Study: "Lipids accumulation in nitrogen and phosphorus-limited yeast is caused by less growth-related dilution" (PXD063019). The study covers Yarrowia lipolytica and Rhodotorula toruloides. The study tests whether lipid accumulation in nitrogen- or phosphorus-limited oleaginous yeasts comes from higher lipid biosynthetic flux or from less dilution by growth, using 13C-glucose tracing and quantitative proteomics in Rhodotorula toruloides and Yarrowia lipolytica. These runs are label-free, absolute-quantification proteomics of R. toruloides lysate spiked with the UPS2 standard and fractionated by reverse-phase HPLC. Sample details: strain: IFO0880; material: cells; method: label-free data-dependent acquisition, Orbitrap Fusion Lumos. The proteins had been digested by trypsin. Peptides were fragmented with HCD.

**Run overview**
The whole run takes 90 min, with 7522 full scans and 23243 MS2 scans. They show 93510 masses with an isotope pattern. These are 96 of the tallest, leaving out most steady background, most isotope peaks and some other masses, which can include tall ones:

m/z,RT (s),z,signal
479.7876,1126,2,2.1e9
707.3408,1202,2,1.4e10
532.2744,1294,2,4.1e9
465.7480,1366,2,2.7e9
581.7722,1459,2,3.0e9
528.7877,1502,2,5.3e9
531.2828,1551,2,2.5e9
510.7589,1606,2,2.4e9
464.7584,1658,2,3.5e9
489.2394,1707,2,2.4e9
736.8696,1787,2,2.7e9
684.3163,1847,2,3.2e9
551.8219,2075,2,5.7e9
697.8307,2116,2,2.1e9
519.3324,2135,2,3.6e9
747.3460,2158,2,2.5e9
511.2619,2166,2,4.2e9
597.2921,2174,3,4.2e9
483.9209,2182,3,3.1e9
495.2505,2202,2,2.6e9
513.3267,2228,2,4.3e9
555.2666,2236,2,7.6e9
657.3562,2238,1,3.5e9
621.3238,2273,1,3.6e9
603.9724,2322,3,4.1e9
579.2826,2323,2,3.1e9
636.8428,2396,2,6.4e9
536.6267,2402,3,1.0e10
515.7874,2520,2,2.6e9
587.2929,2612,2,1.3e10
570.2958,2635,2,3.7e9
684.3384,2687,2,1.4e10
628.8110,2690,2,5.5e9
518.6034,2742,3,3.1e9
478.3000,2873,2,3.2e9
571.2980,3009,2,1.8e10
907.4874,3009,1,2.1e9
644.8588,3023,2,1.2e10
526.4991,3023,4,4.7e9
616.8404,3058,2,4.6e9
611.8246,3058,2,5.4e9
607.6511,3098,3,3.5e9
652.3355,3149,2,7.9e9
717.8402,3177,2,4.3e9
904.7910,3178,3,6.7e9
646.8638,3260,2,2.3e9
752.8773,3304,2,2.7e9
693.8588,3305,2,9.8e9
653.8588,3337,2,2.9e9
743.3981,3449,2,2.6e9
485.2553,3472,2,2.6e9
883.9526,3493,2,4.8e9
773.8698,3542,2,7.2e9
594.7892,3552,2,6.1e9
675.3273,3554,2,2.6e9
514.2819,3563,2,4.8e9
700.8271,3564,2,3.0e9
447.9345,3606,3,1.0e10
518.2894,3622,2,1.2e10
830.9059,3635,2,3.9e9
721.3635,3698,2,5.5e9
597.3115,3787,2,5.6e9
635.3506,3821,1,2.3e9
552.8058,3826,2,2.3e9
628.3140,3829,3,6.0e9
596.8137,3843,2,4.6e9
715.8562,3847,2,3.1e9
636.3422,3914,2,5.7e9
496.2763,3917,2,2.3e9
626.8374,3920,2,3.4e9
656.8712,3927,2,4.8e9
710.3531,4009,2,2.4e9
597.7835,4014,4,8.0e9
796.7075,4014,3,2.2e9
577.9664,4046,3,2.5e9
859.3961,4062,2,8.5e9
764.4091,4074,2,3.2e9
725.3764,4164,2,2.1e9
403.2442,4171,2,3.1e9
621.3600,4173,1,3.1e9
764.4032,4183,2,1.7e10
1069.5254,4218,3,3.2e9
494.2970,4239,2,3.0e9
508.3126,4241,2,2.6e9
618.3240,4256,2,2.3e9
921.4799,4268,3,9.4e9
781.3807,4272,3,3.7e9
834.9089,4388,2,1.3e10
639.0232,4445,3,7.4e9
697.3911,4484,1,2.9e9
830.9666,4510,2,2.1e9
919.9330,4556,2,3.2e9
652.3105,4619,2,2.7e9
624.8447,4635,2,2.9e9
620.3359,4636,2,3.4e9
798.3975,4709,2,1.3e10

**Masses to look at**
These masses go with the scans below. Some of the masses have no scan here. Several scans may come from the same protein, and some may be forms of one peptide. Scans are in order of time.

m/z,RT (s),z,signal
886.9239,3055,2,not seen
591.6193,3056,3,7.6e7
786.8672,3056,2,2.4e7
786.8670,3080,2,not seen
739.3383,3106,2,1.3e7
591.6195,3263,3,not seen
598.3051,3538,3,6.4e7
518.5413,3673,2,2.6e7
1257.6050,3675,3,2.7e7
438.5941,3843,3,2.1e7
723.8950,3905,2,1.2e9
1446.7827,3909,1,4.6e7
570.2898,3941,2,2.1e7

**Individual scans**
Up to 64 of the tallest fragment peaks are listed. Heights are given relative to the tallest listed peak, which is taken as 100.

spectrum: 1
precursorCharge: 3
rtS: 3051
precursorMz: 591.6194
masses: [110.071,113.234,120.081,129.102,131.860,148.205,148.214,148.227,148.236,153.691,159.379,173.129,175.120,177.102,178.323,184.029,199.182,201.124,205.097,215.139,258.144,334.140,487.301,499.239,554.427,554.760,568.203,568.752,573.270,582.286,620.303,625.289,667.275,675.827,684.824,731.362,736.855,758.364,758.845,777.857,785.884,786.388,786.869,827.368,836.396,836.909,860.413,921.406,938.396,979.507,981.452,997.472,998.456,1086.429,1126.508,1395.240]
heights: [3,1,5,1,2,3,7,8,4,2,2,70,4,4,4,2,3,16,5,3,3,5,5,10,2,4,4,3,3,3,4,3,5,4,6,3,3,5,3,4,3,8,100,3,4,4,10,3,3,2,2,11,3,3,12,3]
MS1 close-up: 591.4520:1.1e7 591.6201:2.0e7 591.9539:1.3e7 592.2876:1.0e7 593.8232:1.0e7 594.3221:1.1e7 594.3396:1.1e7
Leading candidate: TVGFEIEHEEDLAQR, 0.99
Source protein: BY PROTMAP: gi|472585002|gb|EMS22577.1| sterol 24-C-methyltransferase [Rhodosporidium toruloides NP11] gi|647400861|emb|CDR46685.1| RHTO0S13e00188g1_1 [Rhodosporidium toruloides] (FGENESH: predicted gene_3.271, A0A0K3C8B6)
Annotation:
786.869,y13++
173.129,a2
201.124,b2
1126.508,y9
997.472,y8
860.413,y7
499.239,y8++
684.824,y11++
205.097,GF internal
487.301,y4
120.081,imm F
758.364,y12++
334.140,GFE internal
836.396,y14++
177.102,GF-CO internal
620.303,y10++
554.760,y9-H2O++
777.857,y13-H2O++
675.827,y11-H2O++
175.120,y1
110.071,imm H
258.144,b3
731.362,y6

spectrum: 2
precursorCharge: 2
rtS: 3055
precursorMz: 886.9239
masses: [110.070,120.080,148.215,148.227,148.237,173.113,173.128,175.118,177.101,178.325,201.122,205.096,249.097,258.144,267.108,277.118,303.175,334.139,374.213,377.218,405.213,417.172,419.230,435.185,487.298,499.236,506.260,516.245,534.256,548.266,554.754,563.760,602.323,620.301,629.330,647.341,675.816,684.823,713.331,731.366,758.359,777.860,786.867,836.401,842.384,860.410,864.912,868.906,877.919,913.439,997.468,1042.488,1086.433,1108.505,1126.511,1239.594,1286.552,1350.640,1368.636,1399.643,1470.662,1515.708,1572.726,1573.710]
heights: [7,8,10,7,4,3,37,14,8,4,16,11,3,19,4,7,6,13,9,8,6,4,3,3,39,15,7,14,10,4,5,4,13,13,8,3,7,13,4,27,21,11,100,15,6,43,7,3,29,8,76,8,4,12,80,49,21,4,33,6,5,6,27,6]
Same neutral mass as scan 1, at another charge and at about the same time. The peaks in common include scan 1's y8, y8++, y9, y10++, y11++, y12++, y13++ and y14++.
Leading candidate: TVGFEIEHEEDLAQR, 0.99
Source protein: BY PROTMAP: gi|472585002|gb|EMS22577.1| sterol 24-C-methyltransferase [Rhodosporidium toruloides NP11] gi|647400861|emb|CDR46685.1| RHTO0S13e00188g1_1 [Rhodosporidium toruloides] (FGENESH: predicted gene_3.271, A0A0K3C8B6)
Annotation:
786.867,y13++
1126.511,y9
997.468,y8
1239.594,y10
860.410,y7
487.298,y4
173.128,a2
1368.636,y11
877.919,p-H2O++
731.366,y6
1572.726,y13
1286.552,b11
758.359,y12++
258.144,b3
201.122,b2
836.401,y14++
499.236,y8++
175.118,y1
516.245,b5-H2O
334.139,GFE internal
602.323,y5
620.301,y10++
684.823,y11++
1108.505,y9-H2O
205.096,GF internal
777.860,y13-H2O++
534.256,b5
374.213,y3
177.101,GF-CO internal
120.080,imm F
629.330,b6-H2O
1042.488,b9
377.218,a4
913.439,b8
110.070,imm H
277.118,FE internal
675.816,y11-H2O++
506.260,a5
303.175,y2
405.213,b4
1399.643,b12
1515.708,y12
554.754,y9-H2O++
1470.662,b13
267.108,EH internal
563.760,y9++
647.341,b6
249.097,EH-H2O internal

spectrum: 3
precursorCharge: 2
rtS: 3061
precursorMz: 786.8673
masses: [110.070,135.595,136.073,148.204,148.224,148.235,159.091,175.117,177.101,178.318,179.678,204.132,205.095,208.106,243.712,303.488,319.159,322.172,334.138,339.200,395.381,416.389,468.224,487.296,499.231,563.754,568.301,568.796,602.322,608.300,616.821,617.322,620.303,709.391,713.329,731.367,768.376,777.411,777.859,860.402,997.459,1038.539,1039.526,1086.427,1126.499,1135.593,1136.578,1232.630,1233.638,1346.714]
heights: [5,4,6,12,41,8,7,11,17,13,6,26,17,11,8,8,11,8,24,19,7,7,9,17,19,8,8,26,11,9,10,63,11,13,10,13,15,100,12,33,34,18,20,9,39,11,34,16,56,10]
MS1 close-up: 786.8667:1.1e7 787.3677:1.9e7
Compared with scan 2, this peptide measures about 200.11 Da lighter. Shared peaks include that scan's y5, y6, y7, y8, y8++, y9, y9++ and y10++. Moved by the same mass: that scan's b4 to 205.095 (b2 here), b5 to 334.138 (b3 here), b8 to 713.329 (b6 here), b11 to 1086.427 (b9 here).
Leading candidate: GFEIEHEEDLAQR, 0.99
Source protein: BY PROTMAP: gi|472585002|gb|EMS22577.1| sterol 24-C-methyltransferase [Rhodosporidium toruloides NP11] gi|647400861|emb|CDR46685.1| RHTO0S13e00188g1_1 [Rhodosporidium toruloides] (FGENESH: predicted gene_3.271, A0A0K3C8B6)
Annotation:
1126.499,y9
997.459,y8
860.402,y7
334.138,b3
499.231,y8++
205.095,b2
487.296,y4
177.101,a2
731.367,y6
777.859,p-H2O++
602.322,y5
620.303,y10++
175.117,y1
713.329,b6
1086.427,b9
563.754,y9++
110.070,imm H

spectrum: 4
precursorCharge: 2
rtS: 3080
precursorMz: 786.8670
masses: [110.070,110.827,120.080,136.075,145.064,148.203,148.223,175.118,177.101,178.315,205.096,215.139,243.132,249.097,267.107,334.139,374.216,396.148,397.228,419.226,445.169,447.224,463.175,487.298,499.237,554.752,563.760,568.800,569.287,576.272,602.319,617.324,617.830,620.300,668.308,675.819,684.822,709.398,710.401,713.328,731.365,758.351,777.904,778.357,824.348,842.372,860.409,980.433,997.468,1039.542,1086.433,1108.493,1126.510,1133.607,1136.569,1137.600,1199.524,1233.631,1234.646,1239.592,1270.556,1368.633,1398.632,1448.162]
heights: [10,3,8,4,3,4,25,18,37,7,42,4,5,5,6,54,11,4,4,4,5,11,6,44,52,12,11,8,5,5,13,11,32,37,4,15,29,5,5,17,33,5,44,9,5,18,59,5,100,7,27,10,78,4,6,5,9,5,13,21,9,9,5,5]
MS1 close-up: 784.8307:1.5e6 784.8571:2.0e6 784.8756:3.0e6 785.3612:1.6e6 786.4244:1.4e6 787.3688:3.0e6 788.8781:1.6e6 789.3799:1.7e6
Same precursor as scan 3 and at about the same time. Shared peaks include scan 3's y5, y6, y7, y8, y8++, y9, y9++ and y10++.
Leading candidate: GFEIEHEEDLAQR, 0.99
Source protein: BY PROTMAP: gi|472585002|gb|EMS22577.1| sterol 24-C-methyltransferase [Rhodosporidium toruloides NP11] gi|647400861|emb|CDR46685.1| RHTO0S13e00188g1_1 [Rhodosporidium toruloides] (FGENESH: predicted gene_3.271, A0A0K3C8B6)
Annotation:
997.468,y8
1126.510,y9
860.409,y7
334.139,b3
499.237,y8++
487.298,y4
205.096,b2
177.101,a2
620.300,y10++
731.365,y6
684.822,y11++
1086.433,b9
1239.592,y10
175.118,y1
842.372,b7
713.328,b6
675.819,y11-H2O++
602.319,y5
554.752,y9-H2O++
374.216,y3
447.224,b4
563.760,y9++
1108.493,y9-H2O
110.070,imm H
1270.556,b11
1199.524,b10
778.357,p-NH3++
1368.633,y11
120.080,imm F
267.107,EH internal
1398.632,b12
249.097,EH-H2O internal
824.348,b7-H2O
758.351,y12++
243.132,EI internal
576.272,b5
980.433,y8-NH3
396.148,EHE internal
419.226,a4
215.139,EI-CO internal

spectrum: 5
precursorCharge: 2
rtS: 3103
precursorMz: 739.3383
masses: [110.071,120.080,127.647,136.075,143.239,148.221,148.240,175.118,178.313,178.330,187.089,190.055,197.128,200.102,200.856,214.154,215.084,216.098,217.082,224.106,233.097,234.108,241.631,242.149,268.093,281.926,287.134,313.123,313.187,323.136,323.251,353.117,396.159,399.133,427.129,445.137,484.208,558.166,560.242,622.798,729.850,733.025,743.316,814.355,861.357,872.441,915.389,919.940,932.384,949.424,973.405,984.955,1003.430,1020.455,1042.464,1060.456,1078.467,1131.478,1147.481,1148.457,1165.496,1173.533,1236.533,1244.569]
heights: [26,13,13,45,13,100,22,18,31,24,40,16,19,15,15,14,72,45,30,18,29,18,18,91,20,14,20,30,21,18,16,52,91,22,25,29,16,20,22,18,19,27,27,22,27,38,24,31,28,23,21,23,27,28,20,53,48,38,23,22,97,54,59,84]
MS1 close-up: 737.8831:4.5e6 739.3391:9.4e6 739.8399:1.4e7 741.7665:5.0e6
Leading candidate: AGIASYTAHWDAQS, 0.99
Source protein: BY PROTMAP: gi|472585002|gb|EMS22577.1| sterol 24-C-methyltransferase [Rhodosporidium toruloides NP11] gi|647400861|emb|CDR46685.1| RHTO0S13e00188g1_1 [Rhodosporidium toruloides] (FGENESH: predicted gene_3.271, A0A0K3C8B6)
Annotation:
1165.496,y10
242.149,b3
1244.569,b12
1236.533,y11
1173.533,b11
1060.456,y9-H2O
1078.467,y9
216.098,y2-H2O
136.075,imm Y
872.441,b9
217.082,y2-NH3
743.316,y6
110.071,imm H
915.389,y8
1147.481,y10-H2O
814.355,y7
1148.457,y10-NH3
313.187,b4
287.134,y3-H2O
622.798,b12++
234.108,y2
200.102,AQ internal
214.154,a3

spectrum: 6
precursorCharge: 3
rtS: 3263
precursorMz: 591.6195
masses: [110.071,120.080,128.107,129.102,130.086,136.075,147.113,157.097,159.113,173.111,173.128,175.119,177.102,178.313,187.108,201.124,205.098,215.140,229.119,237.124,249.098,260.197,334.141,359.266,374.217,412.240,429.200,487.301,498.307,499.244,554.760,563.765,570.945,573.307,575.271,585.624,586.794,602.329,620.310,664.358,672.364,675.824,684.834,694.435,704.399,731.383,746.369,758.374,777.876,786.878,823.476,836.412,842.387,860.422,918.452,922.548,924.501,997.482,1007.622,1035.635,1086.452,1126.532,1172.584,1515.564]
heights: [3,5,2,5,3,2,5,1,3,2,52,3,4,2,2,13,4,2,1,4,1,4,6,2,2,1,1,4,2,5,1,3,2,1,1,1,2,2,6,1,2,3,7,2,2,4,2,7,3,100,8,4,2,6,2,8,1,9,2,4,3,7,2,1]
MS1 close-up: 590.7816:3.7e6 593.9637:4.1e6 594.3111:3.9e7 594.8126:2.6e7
Same precursor as scan 1, but 4 min later. The peaks in common include that scan's y7, y8, y8++, y9, y10++, y11++, y13++ and y14++.
Leading candidate: TVGFEIEHEEDLAQR, 0.99
Source protein: BY PROTMAP: gi|472585002|gb|EMS22577.1| sterol 24-C-methyltransferase [Rhodosporidium toruloides NP11] gi|647400861|emb|CDR46685.1| RHTO0S13e00188g1_1 [Rhodosporidium toruloides] (FGENESH: predicted gene_3.271, A0A0K3C8B6)
Annotation:
786.878,y13++
173.128,a2
201.124,b2
997.482,y8
684.834,y11++
1126.532,y9
758.374,b7-H2O
860.422,y7
620.310,y10++
334.141,GFE internal
499.244,y8++
120.080,imm F
487.301,y4
836.412,y14++
731.383,y6
205.098,GF internal
563.765,y9++
675.824,y11-H2O++
110.071,imm H
777.876,y13-H2O++
175.119,y1
374.217,y3
602.329,y5
585.624,p-H2O+++
554.760,y9-H2O++
229.119,DL internal
429.200,EDLA internal

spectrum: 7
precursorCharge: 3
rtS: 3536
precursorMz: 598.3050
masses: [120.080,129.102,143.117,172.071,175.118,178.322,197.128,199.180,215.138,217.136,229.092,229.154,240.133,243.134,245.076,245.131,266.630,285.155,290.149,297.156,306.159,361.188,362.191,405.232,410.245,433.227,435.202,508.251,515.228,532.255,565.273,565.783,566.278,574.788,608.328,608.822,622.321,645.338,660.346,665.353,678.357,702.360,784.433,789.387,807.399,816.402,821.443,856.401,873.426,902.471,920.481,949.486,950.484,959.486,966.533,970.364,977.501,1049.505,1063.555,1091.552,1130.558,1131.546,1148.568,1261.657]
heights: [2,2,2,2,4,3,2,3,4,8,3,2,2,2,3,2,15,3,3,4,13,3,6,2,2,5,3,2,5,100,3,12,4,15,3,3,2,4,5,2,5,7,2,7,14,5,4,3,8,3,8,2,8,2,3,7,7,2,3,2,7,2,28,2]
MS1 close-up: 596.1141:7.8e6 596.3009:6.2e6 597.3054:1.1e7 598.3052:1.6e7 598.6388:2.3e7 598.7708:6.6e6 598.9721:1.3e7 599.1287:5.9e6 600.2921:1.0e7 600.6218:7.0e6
Leading candidate: EIQHGIELGNGIPEMR, 0.99
Source protein: BY PROTMAP: gi|472585002|gb|EMS22577.1| sterol 24-C-methyltransferase [Rhodosporidium toruloides NP11] gi|647400861|emb|CDR46685.1| RHTO0S13e00188g1_1 [Rhodosporidium toruloides] (FGENESH: predicted gene_3.271, A0A0K3C8B6)
Annotation:
532.255,y4
1148.568,b11
266.630,y4++
574.788,b11++
807.399,b7
306.159,y2
565.783,b11-H2O++
920.481,b8
873.426,y8
702.360,y6
1130.558,b11-H2O
977.501,b9
789.387,b7-H2O
678.357,b6
660.346,b6-H2O
816.402,y7
515.228,y4-NH3
175.118,y1
215.138,a2
566.278,b11-NH3++
645.338,y5
902.471,b8-H2O
435.202,y3
285.155,LGN internal
1063.555,a10
229.092,GNG internal
856.401,y8-NH3
565.273,b5
172.071,GN internal
1261.657,b12
1091.552,b10
508.251,b4
1131.546,b11-NH3
243.134,b2
959.486,b9-H2O
622.321,b12-H2O++

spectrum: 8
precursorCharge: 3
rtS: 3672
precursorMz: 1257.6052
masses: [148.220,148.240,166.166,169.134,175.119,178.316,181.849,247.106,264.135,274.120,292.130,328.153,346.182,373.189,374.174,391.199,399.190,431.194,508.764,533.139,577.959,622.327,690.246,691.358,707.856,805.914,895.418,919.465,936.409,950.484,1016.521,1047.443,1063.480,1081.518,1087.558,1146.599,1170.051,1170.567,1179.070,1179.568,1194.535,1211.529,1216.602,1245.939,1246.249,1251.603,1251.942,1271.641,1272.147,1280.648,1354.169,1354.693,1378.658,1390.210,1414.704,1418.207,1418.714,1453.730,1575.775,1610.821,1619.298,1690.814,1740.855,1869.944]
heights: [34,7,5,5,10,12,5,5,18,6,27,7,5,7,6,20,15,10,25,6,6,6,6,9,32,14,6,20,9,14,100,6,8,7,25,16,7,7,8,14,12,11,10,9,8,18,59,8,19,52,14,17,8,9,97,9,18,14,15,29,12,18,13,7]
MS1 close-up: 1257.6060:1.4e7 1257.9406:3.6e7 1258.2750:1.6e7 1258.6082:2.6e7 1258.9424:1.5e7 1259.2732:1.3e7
Leading candidate: QYVGSSGGEAGAFPGQGHTLTGTPVPTEAPPAEANYVR, 0.90
Source protein: a variant or close relative of Thioredoxin (Rt10032_c08g3645, A0A511KGX9)
Annotation:
1016.521,y9
1414.704,y13
1251.942,p-NH3+++
1280.648,y25++
707.856,y13++
1610.821,y15
292.130,b2
1087.558,y10
508.764,y9++
391.199,b3
919.465,y8
1272.147,y25-NH3++
1690.814,y35++
264.135,a2
1251.603,p-H2O+++
1418.714,y28++ iso1
399.190,PTEA internal
1179.568,b25++ iso1
805.914,y15++
1354.169,y26++
1453.730,y29++
1211.529,b13
431.194,b4-NH3
1216.602,y11
175.119,y1
1418.207,y28++
936.409,b10
1271.641,y25-H2O++
1179.070,b25++
1170.051,b25-H2O++
328.153,PTE internal
373.189,b3-H2O
1869.944,y18
374.174,b3-NH3
1047.443,b12-NH3
274.120,b2-H2O
622.327,y5

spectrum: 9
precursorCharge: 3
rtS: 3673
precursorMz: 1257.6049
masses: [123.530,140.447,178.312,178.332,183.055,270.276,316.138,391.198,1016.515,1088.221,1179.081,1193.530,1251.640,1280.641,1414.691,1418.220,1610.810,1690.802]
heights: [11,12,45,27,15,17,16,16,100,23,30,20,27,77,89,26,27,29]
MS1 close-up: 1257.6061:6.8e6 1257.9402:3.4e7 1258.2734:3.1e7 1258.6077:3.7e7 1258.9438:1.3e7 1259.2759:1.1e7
The same precursor as scan 8 and at about the same time. Shared peaks include scan 8's b3, b25++, y9, y13, y15, y25++, y28++ and y35++.
Leading candidate: QYVGSSGGEAGAFPGQGHTLTGTPVPTEAPPAEANYVR, 0.60; or something else, 0.40
Source protein: a variant or close relative of Thioredoxin (Rt10032_c08g3645, A0A511KGX9), if the peptide is right
Annotation:
1016.515,y9
1414.691,y13
1280.641,y25++
1179.081,b25++
1690.802,y35++
1610.810,y15
1418.220,y28++
1193.530,b13-H2O
391.198,b3

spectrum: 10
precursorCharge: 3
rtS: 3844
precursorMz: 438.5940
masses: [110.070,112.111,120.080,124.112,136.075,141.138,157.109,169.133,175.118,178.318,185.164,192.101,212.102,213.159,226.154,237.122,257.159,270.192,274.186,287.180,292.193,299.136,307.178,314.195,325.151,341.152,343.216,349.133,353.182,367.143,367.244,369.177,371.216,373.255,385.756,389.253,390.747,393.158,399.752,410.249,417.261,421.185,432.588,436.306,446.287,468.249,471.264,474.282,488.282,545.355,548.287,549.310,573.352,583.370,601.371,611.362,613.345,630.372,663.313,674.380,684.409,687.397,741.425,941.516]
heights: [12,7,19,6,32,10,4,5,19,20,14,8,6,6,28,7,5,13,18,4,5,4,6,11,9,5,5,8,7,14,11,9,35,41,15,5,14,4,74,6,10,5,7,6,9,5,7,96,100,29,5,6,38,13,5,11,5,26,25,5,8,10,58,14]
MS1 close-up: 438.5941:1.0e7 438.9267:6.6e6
Leading candidate: RKVELDWLVR, 0.55; or something else, 0.45
Source protein: RHTO0S01e15060g1_1 (RHTO0S_01e15060g, A0A061ALC7), if the peptide is right
Annotation:
741.425,b6
573.352,y4
371.216,b6++
175.118,y1
274.186,y2
367.244,b3-NH3
432.588,p-H2O+++
257.159,b4++
157.109,y1-H2O
287.180,y4++

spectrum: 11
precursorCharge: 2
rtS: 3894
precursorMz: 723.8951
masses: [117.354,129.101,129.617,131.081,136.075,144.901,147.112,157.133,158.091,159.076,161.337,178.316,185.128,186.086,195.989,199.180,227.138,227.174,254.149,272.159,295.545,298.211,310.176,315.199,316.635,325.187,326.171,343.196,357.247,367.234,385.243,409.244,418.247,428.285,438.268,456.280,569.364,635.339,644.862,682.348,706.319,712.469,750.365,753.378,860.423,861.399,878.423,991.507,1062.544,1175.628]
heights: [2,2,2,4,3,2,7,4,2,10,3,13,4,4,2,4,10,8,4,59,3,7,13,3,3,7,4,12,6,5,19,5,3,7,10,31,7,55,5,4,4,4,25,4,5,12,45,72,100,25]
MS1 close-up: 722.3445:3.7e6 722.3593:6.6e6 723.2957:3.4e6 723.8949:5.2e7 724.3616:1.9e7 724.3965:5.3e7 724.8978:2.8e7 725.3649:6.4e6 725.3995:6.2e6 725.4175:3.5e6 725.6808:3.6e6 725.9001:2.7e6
Leading candidate: SALLAIQDPEVYK, 0.99
Source protein: Nascent polypeptide-associated complex subunit alpha (RHTO0S_05e04236g, A0A061AYS4)
Annotation:
1062.544,y9
991.507,y8
272.159,b3
635.339,y5
878.423,y7
456.280,b5
1175.628,y10
750.365,y6
385.243,b4
310.176,y2
861.399,y7-NH3
438.268,b5-H2O
159.076,b2
227.174,LL internal
298.211,ALL internal
428.285,a5
569.364,b6
147.112,y1
357.247,a4
409.244,y3
644.862,y11++
367.234,b4-H2O
131.081,a2
254.149,b3-H2O
326.171,PEV internal
199.180,LL-CO internal
157.133,AL-CO internal
185.128,AL internal
136.075,imm Y
129.101,y1-H2O

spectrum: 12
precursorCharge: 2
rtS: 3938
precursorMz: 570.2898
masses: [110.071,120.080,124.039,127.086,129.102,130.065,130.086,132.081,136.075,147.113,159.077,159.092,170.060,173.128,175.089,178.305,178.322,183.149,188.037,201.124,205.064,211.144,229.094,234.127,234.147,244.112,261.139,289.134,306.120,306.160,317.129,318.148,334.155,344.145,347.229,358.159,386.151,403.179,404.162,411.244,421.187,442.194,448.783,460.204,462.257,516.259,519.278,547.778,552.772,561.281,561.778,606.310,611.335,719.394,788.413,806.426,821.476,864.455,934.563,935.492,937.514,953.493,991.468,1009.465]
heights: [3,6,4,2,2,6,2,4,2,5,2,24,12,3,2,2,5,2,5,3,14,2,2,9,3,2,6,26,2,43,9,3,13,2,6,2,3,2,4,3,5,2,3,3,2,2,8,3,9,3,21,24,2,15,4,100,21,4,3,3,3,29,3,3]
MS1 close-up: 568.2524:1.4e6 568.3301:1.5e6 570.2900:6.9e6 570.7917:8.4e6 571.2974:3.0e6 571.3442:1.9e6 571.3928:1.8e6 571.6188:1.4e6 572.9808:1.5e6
Leading candidate: WFSISGDLSK, 0.99
Source protein: BY PROTMAP: gi|472585002|gb|EMS22577.1| sterol 24-C-methyltransferase [Rhodosporidium toruloides NP11] gi|647400861|emb|CDR46685.1| RHTO0S13e00188g1_1 [Rhodosporidium toruloides] (FGENESH: predicted gene_3.271, A0A0K3C8B6)
Annotation:
806.426,y8
306.160,a2
953.493,y9
159.092,imm W
606.310,y6
561.778,p-NH3++
719.394,y7
334.155,b2
519.278,y5
347.229,y3
120.080,imm F
147.113,y1
421.187,b3
788.413,y8-H2O
234.147,y2
201.124,SI internal
173.128,SI-CO internal
561.281,p-H2O++
935.492,y9-H2O
129.102,y1-H2O
403.179,b3-H2O
130.086,y1-NH3
516.259,b4-H2O
462.257,y4

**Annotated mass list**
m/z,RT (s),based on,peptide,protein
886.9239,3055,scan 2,TVGFEIEHEEDLAQR,BY PROTMAP: gi|472585002|gb|EMS22577.1| sterol 24-C-methyltransferase [Rhodosporidium toruloides NP11] gi|647400861|emb|CDR46685.1| RHTO0S13e00188g1_1 [Rhodosporidium toruloides] (A0A0K3C8B6)
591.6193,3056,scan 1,TVGFEIEHEEDLAQR,BY PROTMAP: gi|472585002|gb|EMS22577.1| sterol 24-C-methyltransferase [Rhodosporidium toruloides NP11] gi|647400861|emb|CDR46685.1| RHTO0S13e00188g1_1 [Rhodosporidium toruloides] (A0A0K3C8B6)
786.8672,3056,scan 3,GFEIEHEEDLAQR,BY PROTMAP: gi|472585002|gb|EMS22577.1| sterol 24-C-methyltransferase [Rhodosporidium toruloides NP11] gi|647400861|emb|CDR46685.1| RHTO0S13e00188g1_1 [Rhodosporidium toruloides] (A0A0K3C8B6)
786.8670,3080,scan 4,GFEIEHEEDLAQR,BY PROTMAP: gi|472585002|gb|EMS22577.1| sterol 24-C-methyltransferase [Rhodosporidium toruloides NP11] gi|647400861|emb|CDR46685.1| RHTO0S13e00188g1_1 [Rhodosporidium toruloides] (A0A0K3C8B6)
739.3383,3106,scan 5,AGIASYTAHWDAQS,BY PROTMAP: gi|472585002|gb|EMS22577.1| sterol 24-C-methyltransferase [Rhodosporidium toruloides NP11] gi|647400861|emb|CDR46685.1| RHTO0S13e00188g1_1 [Rhodosporidium toruloides] (A0A0K3C8B6)
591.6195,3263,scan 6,TVGFEIEHEEDLAQR,BY PROTMAP: gi|472585002|gb|EMS22577.1| sterol 24-C-methyltransferase [Rhodosporidium toruloides NP11] gi|647400861|emb|CDR46685.1| RHTO0S13e00188g1_1 [Rhodosporidium toruloides] (A0A0K3C8B6)
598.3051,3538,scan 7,EIQHGIELGNGIPEMR,BY PROTMAP: gi|472585002|gb|EMS22577.1| sterol 24-C-methyltransferase [Rhodosporidium toruloides NP11] gi|647400861|emb|CDR46685.1| RHTO0S13e00188g1_1 [Rhodosporidium toruloides] (A0A0K3C8B6)
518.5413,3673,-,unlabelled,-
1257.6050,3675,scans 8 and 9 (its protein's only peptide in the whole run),QYVGSSGGEAGAFPGQGHTLTGTPVPTEAPPAEANYVR,a variant or close relative of Thioredoxin (A0A511KGX9) (rests on one peptide)
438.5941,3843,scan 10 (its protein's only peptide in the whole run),RKVELDWLVR (uncertain),"RHTO0S01e15060g1_1 (A0A061ALC7), if the peptide is right (rests on one peptide)"
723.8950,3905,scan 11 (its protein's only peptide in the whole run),SALLAIQDPEVYK,Nascent polypeptide-associated complex subunit alpha (A0A061AYS4) (rests on one peptide)
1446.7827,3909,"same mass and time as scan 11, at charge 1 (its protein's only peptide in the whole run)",SALLAIQDPEVYK,Nascent polypeptide-associated complex subunit alpha (A0A061AYS4) (rests on one peptide)
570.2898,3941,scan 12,WFSISGDLSK,BY PROTMAP: gi|472585002|gb|EMS22577.1| sterol 24-C-methyltransferase [Rhodosporidium toruloides NP11] gi|647400861|emb|CDR46685.1| RHTO0S13e00188g1_1 [Rhodosporidium toruloides] (A0A0K3C8B6)

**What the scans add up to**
- Scans 1, 2, 3, 4, 5, 6, 7 and 12: 5 peptides of BY PROTMAP: gi|472585002|gb|EMS22577.1| sterol 24-C-methyltransferase [Rhodosporidium toruloides NP11] gi|647400861|emb|CDR46685.1| RHTO0S13e00188g1_1 [Rhodosporidium toruloides] (FGENESH: predicted gene_3.271, A0A0K3C8B6). These scans cover residues 23-36, 227-242, 253-267 and 274-283 of its 358 residues.